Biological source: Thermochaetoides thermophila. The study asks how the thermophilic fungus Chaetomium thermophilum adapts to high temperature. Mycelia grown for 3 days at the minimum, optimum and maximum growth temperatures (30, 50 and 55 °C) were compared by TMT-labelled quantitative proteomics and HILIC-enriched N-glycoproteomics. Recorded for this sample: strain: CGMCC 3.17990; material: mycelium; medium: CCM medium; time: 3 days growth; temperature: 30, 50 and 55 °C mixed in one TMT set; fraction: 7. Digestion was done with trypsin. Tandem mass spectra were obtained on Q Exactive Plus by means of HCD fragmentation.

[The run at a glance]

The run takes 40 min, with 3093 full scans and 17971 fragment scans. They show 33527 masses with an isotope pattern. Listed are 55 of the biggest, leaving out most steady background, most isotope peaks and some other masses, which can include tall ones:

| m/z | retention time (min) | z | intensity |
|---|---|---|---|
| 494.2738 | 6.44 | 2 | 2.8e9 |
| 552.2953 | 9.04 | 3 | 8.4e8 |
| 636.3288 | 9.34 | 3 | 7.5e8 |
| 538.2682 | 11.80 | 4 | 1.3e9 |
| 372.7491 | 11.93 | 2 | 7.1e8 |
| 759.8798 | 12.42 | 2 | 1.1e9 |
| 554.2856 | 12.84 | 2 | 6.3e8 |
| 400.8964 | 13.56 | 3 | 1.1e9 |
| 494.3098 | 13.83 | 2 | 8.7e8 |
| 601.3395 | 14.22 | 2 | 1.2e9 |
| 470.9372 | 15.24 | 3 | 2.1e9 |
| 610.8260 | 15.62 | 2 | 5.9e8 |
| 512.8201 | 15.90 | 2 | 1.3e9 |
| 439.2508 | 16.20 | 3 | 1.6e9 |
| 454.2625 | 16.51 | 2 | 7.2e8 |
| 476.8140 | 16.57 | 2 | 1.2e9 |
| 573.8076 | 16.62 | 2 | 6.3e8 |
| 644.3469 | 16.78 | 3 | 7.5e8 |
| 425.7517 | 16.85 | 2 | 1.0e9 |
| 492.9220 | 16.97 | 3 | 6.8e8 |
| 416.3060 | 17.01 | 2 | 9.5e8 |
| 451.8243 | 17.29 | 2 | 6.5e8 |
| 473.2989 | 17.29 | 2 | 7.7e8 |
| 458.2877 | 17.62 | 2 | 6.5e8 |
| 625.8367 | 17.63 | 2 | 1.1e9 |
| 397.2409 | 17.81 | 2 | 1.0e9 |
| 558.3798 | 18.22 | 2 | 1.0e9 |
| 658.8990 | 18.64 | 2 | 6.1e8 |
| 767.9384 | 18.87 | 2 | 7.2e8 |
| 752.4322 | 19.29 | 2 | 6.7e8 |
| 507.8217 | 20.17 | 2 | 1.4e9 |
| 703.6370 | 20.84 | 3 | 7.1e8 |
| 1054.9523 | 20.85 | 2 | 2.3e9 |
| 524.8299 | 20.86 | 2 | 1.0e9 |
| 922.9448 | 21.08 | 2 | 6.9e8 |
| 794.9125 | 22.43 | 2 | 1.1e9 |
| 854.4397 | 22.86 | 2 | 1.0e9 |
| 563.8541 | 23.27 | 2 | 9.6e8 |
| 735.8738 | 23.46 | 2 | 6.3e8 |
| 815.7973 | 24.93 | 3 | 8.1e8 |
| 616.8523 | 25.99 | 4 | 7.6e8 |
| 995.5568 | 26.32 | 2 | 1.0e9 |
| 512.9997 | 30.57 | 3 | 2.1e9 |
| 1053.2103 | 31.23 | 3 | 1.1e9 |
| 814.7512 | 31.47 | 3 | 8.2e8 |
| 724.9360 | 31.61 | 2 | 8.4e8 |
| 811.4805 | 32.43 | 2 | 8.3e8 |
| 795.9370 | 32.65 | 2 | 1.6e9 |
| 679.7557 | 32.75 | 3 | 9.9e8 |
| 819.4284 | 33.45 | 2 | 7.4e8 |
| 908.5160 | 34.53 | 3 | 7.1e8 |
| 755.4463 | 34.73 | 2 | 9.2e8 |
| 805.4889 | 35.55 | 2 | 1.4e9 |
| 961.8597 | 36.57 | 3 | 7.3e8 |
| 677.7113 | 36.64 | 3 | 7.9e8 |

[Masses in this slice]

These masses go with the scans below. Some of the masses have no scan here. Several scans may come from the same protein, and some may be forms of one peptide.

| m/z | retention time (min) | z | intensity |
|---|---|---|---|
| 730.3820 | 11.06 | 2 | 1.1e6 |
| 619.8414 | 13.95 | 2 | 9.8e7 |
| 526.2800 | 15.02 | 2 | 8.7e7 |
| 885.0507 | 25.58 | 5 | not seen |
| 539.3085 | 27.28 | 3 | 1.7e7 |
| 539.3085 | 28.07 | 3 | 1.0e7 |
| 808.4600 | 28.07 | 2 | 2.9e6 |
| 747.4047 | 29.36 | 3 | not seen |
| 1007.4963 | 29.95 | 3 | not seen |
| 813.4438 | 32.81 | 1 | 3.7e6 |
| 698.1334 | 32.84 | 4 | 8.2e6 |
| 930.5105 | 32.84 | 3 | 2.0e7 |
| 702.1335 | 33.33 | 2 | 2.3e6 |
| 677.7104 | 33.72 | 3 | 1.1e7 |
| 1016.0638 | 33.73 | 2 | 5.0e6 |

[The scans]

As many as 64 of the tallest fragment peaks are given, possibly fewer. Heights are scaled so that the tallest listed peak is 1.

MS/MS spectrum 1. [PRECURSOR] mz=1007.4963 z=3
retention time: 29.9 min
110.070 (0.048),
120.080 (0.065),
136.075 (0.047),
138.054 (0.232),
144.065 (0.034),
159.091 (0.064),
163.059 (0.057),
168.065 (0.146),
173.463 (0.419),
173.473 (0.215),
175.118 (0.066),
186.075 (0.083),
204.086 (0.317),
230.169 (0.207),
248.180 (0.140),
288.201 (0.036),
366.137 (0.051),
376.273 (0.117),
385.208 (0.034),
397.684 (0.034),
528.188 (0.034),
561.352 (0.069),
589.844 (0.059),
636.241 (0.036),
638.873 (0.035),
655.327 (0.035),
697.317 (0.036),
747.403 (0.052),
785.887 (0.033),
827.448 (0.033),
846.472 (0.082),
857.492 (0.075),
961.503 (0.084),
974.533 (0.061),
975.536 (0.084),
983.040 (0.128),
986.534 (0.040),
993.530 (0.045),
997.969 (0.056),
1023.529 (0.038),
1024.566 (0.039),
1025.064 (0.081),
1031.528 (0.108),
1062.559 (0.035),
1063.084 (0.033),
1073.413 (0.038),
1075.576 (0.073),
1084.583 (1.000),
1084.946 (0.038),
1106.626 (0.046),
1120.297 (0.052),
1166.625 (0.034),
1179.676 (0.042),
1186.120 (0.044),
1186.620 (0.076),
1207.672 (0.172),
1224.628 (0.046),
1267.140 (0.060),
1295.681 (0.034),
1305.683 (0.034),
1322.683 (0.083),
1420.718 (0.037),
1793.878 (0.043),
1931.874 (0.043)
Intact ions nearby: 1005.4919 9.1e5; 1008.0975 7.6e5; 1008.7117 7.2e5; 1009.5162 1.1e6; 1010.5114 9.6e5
Top candidate: (+229.16)-N(+1054.37)VTVDTLFSGTLAEIR with an M+1 precursor (high, 90%)
Assignments:
Y1++	1084.583
ox HexNAc	204.086
ox HexNAc fragment	138.054
whole tag	230.169
y11+	1207.672
ox HexNAc-2H2O	168.065
Y0++	983.040
y9-H2O+	975.536
ox HexNAc-H2O	186.075
y12+	1322.683
y8+	846.472
Y2++ 13C	1186.620
y1+	175.118
imm F	120.080
Y3++	1267.140
ox HexHexNAc	366.137
y10+	1106.626
y9+	993.530
Y2++	1186.120
y2+	288.201
ox HexNAc fragment	144.065
ox Hex2HexNAc	528.188
y12-NH3+	1305.683

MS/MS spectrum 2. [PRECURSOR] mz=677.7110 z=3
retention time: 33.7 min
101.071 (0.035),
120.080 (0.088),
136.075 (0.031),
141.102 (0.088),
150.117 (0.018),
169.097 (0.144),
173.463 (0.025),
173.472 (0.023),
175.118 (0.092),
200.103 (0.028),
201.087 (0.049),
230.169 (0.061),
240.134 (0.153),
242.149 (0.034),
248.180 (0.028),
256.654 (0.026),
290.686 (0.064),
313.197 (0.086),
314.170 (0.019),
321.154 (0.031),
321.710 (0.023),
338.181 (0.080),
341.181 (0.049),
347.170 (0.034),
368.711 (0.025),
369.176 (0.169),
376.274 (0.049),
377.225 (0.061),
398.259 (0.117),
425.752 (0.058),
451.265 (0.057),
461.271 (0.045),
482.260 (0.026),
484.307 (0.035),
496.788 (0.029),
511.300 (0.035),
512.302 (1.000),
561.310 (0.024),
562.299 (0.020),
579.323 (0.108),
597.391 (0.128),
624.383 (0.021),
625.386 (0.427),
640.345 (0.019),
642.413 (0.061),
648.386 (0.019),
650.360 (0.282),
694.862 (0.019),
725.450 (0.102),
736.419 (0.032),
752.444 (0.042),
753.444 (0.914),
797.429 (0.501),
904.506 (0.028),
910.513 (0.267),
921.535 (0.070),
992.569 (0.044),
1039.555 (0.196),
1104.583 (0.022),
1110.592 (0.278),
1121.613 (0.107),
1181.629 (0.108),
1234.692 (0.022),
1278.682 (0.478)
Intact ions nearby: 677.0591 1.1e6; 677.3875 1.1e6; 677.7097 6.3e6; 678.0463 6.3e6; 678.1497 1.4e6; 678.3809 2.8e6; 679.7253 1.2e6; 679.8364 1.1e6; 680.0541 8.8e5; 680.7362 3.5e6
Top candidate: (+229.16)-PANIQPAAELFAQIYR (very high, 99%)
Assignments:
b3+	512.302
b5+	753.444
y6+	797.429
y11+	1278.682
b4+	625.386
y5+	650.360
y9+	1110.592
y7+	910.513
y8+	1039.555
internal PAAE	369.176
internal PAA	240.134
internal PA	169.097
a4+	597.391
b2+	398.259
y4+	579.323
y10+	1181.629
b9+	1121.613
a5+	725.450
y1+	175.118
internal PA-CO	141.102
imm F	120.080
y2+	338.181
b7+	921.535
whole tag	230.169
y3+	451.265
internal AE	201.087
b8+	992.569
imm Q	101.071
a3+	484.307
internal FAQ	347.170
internal IQ	242.149
b5-NH3+	736.419
imm Y	136.075
y2-NH3+	321.154
internal AQ	200.103
b7-NH3+	904.506
internal PAAEL	482.260
y4-H2O+	561.310
b9-NH3+	1104.583
b10+	1234.692
y4-NH3+	562.299
internal AEL	314.170
y12-H2O++	694.862

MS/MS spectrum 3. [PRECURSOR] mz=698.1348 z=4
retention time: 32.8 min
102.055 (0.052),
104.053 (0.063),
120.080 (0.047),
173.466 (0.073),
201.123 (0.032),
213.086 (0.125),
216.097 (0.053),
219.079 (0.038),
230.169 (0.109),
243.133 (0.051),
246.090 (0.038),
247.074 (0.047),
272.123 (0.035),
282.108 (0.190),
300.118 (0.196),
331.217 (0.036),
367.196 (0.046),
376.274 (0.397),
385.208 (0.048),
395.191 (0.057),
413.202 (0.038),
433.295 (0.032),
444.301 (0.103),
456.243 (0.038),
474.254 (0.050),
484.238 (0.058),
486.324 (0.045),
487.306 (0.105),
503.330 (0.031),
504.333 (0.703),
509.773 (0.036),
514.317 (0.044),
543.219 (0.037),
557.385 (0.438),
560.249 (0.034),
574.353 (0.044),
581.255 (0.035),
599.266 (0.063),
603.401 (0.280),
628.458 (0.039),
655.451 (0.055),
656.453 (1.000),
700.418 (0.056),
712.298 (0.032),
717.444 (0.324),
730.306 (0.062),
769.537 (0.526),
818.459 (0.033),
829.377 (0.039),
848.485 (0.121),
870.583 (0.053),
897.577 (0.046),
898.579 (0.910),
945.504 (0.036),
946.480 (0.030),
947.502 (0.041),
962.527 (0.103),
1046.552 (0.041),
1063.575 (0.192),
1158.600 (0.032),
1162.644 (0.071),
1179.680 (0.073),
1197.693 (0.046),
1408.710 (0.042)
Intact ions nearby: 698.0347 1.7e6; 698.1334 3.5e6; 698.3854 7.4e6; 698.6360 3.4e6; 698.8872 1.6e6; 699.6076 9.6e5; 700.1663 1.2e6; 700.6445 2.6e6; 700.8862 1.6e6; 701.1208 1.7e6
Top candidate: (+229.16)-TILVIEPDSLAN(+0.98)MVTNMNVQK(+229.16) (high, 95%)
Assignments:
b4+	656.453
b6+	898.579
y2+	504.333
b5+	769.537
b3+	557.385
y1+	376.274
y4+	717.444
y3+	603.401
internal PDS	300.118
y7+	1063.575
internal PDS-H2O	282.108
internal PD	213.086
y5+	848.485
whole tag	230.169
y2-NH3+	487.306
b2+	444.301
y6+	962.527
b9-H2O+	1179.680
y8+	1162.644
internal PDSLAN(+0.98)	599.266
imm M	104.053
internal PDSLA	484.238
y4-NH3+	700.418
a6+	870.583
internal TN	216.097
imm E	102.055
internal IE	243.133
internal N(+0.98)M	247.074
b9+	1197.693
y2-H2O+	486.324
y10+	1408.710
y7-NH3+	1046.552
a4+	628.458
internal NM	246.090
internal PDSL	413.202
internal N(+0.98)M-CO	219.079
y6-NH3+	945.504
b1+	331.217
internal SL	201.123
y15++	946.480

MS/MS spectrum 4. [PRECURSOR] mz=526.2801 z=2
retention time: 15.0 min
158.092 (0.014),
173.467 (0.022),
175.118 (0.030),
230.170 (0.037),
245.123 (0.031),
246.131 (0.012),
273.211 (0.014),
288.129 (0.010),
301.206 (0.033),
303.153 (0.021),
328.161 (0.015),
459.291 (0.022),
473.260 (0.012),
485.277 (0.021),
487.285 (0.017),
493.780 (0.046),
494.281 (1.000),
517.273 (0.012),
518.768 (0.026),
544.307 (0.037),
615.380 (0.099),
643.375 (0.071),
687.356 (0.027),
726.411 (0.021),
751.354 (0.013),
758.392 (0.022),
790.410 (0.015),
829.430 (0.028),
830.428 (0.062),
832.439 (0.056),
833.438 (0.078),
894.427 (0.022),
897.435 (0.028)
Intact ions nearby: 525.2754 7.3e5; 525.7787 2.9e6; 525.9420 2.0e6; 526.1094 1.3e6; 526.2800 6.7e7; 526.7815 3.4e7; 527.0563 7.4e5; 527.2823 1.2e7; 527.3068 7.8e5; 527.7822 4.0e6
Top candidate: (+229.16)-AWGVM(+15.99)SR (very high, 99%)
Assignments:
precursor-CH4SO++	494.281
a4+	615.380
b4+	643.375
b3+	544.307
whole tag	230.170
b1+	301.206
y2-NH3+	245.123
y1+	175.118
y6-CH4SO+	687.356
a2+	459.291
b5-CH4SO+	726.411
b2+	487.285
b5+	790.410
a1+	273.211
y1-NH3+	158.092
y6+	751.354
precursor-H2O++	517.273

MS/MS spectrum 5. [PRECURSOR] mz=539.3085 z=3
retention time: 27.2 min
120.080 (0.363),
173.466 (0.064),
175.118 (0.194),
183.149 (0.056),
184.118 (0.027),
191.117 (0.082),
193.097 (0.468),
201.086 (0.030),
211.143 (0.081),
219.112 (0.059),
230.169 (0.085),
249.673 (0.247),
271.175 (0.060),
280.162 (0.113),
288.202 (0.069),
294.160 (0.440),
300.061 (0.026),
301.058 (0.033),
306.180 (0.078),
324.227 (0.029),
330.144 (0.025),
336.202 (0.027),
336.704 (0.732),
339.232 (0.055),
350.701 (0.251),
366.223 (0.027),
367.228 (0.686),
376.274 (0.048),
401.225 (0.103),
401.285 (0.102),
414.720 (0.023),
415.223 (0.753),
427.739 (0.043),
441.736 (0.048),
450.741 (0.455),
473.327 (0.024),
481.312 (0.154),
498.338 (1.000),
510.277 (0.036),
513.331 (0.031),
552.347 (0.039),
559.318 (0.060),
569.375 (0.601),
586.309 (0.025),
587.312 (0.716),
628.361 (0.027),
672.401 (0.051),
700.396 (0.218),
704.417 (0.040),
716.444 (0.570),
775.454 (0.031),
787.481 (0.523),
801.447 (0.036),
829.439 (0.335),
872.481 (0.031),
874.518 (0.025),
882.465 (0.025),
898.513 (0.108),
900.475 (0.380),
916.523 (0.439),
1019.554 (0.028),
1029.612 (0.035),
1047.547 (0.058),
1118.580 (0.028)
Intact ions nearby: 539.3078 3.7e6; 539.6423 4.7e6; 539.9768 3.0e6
Top candidate: no peptide assigned

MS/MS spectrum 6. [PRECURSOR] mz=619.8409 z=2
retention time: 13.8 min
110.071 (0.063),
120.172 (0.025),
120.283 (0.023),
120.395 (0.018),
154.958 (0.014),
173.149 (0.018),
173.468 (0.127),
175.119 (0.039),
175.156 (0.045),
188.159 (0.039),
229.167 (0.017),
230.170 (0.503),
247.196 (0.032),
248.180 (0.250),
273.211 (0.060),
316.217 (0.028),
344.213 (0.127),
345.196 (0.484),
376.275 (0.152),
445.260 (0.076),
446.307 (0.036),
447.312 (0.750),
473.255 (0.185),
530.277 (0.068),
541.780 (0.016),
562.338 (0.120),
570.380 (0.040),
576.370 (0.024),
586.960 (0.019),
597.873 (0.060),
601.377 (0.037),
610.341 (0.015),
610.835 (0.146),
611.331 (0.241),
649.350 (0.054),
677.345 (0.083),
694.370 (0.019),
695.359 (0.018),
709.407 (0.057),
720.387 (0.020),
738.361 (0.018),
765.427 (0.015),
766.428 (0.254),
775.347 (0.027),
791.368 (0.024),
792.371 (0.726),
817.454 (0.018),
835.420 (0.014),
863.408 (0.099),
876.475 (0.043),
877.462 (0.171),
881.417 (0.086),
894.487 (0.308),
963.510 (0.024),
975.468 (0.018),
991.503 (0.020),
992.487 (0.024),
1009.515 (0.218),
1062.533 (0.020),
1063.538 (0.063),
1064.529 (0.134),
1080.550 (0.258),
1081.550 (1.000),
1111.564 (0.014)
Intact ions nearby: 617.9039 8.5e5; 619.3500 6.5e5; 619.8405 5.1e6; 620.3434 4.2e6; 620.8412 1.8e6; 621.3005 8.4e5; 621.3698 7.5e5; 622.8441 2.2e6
Top candidate: (+229.16)-N(+0.98)QGFDAK(+229.16) (very high, 99%)
Assignments:
y2+	447.312
b5+	792.371
whole tag	230.170
b1+	345.196
y6+	894.487
y5+	766.428
precursor-NH3++	611.331
b2+	473.255
y6-NH3+	877.462
y1+	376.275
precursor-H2O++	610.835
y3+	562.338
b6+	863.408
b4+	677.345
a2+	445.260
b3+	530.277
y4+	709.407
a4+	649.350
y6-H2O+	876.475
b5-NH3+	775.347

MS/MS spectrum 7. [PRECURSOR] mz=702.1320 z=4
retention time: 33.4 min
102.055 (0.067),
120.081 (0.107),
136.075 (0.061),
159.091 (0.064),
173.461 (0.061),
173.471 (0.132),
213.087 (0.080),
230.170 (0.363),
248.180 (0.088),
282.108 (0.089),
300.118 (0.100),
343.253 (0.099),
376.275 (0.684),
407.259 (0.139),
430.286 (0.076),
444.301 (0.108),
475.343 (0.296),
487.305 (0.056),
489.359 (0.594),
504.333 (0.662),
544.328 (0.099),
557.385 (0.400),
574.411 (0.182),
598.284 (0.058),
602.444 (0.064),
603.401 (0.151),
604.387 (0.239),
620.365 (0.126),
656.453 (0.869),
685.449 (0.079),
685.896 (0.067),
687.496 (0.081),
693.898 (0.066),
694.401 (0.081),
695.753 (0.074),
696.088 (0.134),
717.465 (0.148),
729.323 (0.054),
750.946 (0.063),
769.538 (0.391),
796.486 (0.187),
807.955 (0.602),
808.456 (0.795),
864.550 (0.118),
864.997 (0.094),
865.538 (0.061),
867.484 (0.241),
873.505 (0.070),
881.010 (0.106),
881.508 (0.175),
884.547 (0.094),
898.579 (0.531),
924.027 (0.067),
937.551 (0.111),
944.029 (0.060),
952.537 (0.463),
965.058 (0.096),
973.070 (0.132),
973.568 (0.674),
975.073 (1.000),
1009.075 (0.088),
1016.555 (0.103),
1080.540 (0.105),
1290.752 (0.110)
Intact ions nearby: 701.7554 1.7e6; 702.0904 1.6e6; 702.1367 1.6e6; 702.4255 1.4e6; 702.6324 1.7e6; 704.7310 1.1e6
Top candidate: (+229.16)-TILVIEPDSLANMVTN(+0.98)M(+15.99)NVQK(+229.16) (very low, 35%); (+229.16)-TILVIEPDSLANMVTNM(+15.99)N(+0.98)VQK(+229.16) (very low, 25%); (+229.16)-TILVIEPDSLAN(+0.98)MVTNM(+15.99)NVQK(+229.16) (very low, 20%)
The peaks do not settle the modification site.
Assignments, taking the likeliest candidate:
b4+	656.453
y1+	376.275
y2+	504.333
b6+	898.579
b3+	557.385
b5+	769.538
whole tag	230.170
y3+	603.401
b2+	444.301
y7-CH4SO+	1016.555
internal PDS	300.118
internal PDS-H2O	282.108
imm E	102.055
internal PDSLAN	598.284
y2-NH3+	487.305

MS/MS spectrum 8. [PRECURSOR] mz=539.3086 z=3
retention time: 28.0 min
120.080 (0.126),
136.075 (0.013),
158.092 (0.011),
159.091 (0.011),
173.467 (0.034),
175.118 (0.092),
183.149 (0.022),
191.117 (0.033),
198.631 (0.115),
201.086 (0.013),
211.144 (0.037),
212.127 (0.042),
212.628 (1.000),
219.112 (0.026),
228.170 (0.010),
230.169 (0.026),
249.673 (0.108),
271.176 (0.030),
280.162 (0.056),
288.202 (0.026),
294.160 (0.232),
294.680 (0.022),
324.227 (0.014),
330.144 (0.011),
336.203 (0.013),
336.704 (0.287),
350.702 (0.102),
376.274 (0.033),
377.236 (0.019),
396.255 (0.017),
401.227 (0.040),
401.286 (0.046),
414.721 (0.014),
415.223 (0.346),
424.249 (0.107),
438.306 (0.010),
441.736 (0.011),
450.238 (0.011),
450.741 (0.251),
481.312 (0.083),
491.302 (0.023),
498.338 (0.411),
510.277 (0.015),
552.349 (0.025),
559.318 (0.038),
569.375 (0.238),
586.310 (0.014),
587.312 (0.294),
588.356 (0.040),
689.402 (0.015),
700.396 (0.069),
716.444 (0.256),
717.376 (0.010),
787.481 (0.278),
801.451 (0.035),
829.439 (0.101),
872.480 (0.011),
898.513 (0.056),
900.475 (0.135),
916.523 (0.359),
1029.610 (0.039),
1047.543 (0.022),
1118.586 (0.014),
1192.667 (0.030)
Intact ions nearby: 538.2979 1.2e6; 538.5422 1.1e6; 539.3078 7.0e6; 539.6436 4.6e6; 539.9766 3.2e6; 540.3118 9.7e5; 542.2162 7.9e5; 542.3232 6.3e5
Top candidate: (+229.16)-H(+57.02)YIEAFAPLLR (high, 90%)
Assignments:
b1++	212.628
y4+	498.338
y8+	916.523
b4++	415.223
b2+	587.312
y7+	787.481
y6+	716.444
b5++	450.741
y5+	569.375
b2++	294.160
b5+	900.475
imm F	120.080
y4++	249.673
b1+	424.249
b3++	350.702
b4+	829.439
y1+	175.118
y4-NH3+	481.312
b3+	700.396
y8-H2O+	898.513
y3+	401.286
y9+	1029.610
a2+	559.318
internal PL	211.144
internal AF-CO	191.117
y10+	1192.667
y2-NH3+	271.176
whole tag	230.169
internal AF	219.112
y2+	288.202
y5-NH3+	552.349
internal PL-CO	183.149
b6+	1047.543
a1+	396.255
b7+	1118.586
internal PLL	324.227
imm Y	136.075
internal EA	201.086
a5+	872.480
y1-NH3+	158.092
b5-H2O++	441.736

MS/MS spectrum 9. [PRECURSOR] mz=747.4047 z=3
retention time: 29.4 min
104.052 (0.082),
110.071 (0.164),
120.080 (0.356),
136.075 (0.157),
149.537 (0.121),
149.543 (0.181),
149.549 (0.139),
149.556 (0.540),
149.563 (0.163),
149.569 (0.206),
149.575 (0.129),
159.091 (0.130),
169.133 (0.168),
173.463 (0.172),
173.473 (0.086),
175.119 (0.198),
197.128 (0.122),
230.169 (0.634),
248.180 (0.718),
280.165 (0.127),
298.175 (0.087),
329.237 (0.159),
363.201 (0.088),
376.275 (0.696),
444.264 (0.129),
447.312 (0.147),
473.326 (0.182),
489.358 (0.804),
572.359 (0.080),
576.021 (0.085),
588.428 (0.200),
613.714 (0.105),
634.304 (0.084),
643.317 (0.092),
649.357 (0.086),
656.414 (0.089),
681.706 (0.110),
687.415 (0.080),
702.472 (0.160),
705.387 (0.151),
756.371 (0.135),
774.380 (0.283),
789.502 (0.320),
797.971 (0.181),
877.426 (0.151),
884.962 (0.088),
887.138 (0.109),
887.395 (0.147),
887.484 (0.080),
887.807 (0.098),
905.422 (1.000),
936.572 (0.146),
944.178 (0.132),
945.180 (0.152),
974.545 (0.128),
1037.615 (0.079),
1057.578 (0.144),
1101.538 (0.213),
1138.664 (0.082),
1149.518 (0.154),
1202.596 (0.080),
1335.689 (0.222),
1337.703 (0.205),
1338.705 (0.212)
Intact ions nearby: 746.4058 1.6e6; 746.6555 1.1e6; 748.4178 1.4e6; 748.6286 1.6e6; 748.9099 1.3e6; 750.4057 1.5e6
Top candidate: not identified

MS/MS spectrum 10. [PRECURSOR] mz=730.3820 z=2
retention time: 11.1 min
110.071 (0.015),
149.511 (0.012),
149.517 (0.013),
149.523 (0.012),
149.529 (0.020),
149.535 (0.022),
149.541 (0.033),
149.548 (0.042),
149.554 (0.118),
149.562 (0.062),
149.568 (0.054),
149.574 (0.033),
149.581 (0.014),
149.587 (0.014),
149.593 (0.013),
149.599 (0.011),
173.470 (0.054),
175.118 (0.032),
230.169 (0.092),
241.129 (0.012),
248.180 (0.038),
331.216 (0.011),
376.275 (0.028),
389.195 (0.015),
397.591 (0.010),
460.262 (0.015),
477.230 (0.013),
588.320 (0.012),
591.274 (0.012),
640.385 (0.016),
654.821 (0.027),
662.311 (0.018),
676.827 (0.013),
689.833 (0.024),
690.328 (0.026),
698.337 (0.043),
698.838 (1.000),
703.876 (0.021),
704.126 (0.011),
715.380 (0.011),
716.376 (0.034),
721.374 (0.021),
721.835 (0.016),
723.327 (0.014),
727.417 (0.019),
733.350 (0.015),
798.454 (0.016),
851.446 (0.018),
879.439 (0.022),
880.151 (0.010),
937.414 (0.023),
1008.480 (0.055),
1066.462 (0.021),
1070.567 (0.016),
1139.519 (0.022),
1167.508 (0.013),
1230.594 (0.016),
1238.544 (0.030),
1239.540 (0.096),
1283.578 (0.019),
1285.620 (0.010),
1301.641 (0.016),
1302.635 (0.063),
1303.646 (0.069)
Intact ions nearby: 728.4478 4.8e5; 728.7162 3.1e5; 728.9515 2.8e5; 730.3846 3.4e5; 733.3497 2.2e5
Top candidate: (+229.16)-C(+57.02)SNAASTYK(+229.16) (high, 90%)
Assignments:
whole tag	230.169
y1+	376.275
precursor-H2O++	721.374
y4+	727.417
b4+	662.311
y5+	798.454
y8+	1070.567
y3+	640.385
b5+	733.350
b2+	477.230
b3+	591.274
Looks chimeric with: (+229.16)-TEQQYEMM(+15.99)R, charge 2, m/z 730.84; its peaks: y1+ 175.118, b2+ 460.262, b3+ 588.320, b4+ 716.376, b5+ 879.439, b6+ 1008.480, b7+ 1139.519

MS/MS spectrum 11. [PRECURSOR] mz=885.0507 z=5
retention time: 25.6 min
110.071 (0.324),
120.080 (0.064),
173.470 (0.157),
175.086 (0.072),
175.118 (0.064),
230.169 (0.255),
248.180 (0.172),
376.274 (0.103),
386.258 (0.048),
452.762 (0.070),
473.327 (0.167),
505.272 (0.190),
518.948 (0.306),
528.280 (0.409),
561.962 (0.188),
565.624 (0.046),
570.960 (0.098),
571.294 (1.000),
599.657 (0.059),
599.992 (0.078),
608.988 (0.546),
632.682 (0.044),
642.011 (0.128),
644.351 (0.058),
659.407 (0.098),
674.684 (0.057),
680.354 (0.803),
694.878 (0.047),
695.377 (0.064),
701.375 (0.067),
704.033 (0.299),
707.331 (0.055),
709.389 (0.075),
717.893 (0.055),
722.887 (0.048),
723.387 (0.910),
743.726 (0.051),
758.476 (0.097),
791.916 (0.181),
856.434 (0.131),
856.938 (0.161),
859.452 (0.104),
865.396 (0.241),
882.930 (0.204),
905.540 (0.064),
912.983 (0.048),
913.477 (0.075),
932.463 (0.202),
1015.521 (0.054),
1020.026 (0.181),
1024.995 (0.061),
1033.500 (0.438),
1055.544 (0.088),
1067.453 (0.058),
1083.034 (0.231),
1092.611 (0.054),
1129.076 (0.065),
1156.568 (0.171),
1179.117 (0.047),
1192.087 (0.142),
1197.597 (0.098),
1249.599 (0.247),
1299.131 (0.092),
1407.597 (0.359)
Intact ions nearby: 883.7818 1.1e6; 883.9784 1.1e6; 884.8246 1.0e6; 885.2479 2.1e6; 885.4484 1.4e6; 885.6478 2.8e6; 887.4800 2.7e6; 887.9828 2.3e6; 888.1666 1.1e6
Top candidate: (+229.16)-GTGFGVRPTANTGHELVDAFVW(+15.99)VK(+229.16)PGGESDGTSDTSAAR (high, 90%)
Assignments:
b15+++	571.294
b13++	723.387
b18+++	680.354
b16+++	608.988
y18++	1033.500
b14+++	528.280
y15+	1407.597
imm H	110.071
b19+++	704.033
whole tag	230.169
y22++	1249.599
y9+	865.396
y19++	1083.034
y16++	882.930
y17++	932.463
y5+	505.272
b18++	1020.026
b14++	791.916
y20++	1156.568
b15++ 13C	856.938
y21++	1192.087
b15++	856.434
b17+++	642.011
internal W(+15.99)VK(+229.16)	659.407
internal VW(+15.99)VK(+229.16)	758.476
y23++	1299.131
b19++	1055.544
b16++ 13C	913.477
b7++	452.762
b20++	1129.076
imm F	120.080
b12++ 13C	695.377
y1+	175.118
y18-NH3++	1024.995
b11++	644.351
y11+	1067.453
y7+	707.331
b16++	912.983
b12++	694.878

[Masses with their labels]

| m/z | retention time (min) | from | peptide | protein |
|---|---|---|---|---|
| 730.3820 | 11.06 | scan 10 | (+229.16)-C(+57.02)SNAASTYK(+229.16) | Glucanase (G0SD43) |
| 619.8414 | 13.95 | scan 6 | (+229.16)-N(+0.98)QGFDAK(+229.16) | Glucanase (G0SD43) |
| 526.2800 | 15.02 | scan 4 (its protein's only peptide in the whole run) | (+229.16)-AWGVM(+15.99)SR | Putative guanine nucleotide-binding protein (G0S9U0) (rests on one peptide) |
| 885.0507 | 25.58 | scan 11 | (+229.16)-GTGFGVRPTANTGHELVDAFVW(+15.99)VK(+229.16)PGGESDGTSDTSAAR | Glucanase (G0SD43) |
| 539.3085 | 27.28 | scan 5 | no label | - |
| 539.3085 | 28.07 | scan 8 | (+229.16)-H(+57.02)YIEAFAPLLR | Glucanase (G0SD43) |
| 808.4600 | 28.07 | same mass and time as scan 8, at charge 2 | (+229.16)-H(+57.02)YIEAFAPLLR | Glucanase (G0SD43) |
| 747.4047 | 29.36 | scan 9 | no label | - |
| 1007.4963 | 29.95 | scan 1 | (+229.16)-N(+1054.37)VTVDTLFSGTLAEIR with an M+1 precursor | Glucanase (G0SD43) |
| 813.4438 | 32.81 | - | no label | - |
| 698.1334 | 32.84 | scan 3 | (+229.16)-TILVIEPDSLAN(+0.98)MVTNMNVQK(+229.16) | Glucanase (G0SD43) |
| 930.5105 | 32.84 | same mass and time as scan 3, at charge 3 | (+229.16)-TILVIEPDSLAN(+0.98)MVTNMNVQK(+229.16) | Glucanase (G0SD43) |
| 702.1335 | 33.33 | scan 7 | (+229.16)-TILVIEPDSLANMVTN(+0.98)M(+15.99)NVQK(+229.16) (only a guess) | Glucanase (G0SD43), if the peptide is right |
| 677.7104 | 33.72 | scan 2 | (+229.16)-PANIQPAAELFAQIYR | Glucanase (G0SD43) |
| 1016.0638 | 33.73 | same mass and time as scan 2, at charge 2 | (+229.16)-PANIQPAAELFAQIYR | Glucanase (G0SD43) |

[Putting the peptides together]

- Scans 1, 2, 3, 6, 8, 10 and 11: 7 peptides of Glucanase (CTHT_0050750, G0SD43, Chaetomium thermophilum). These scans cover residues 167-182, 245-274, 304-319, 359-376 and 402-440 of its 476 residues. Scan 7 may belong here too.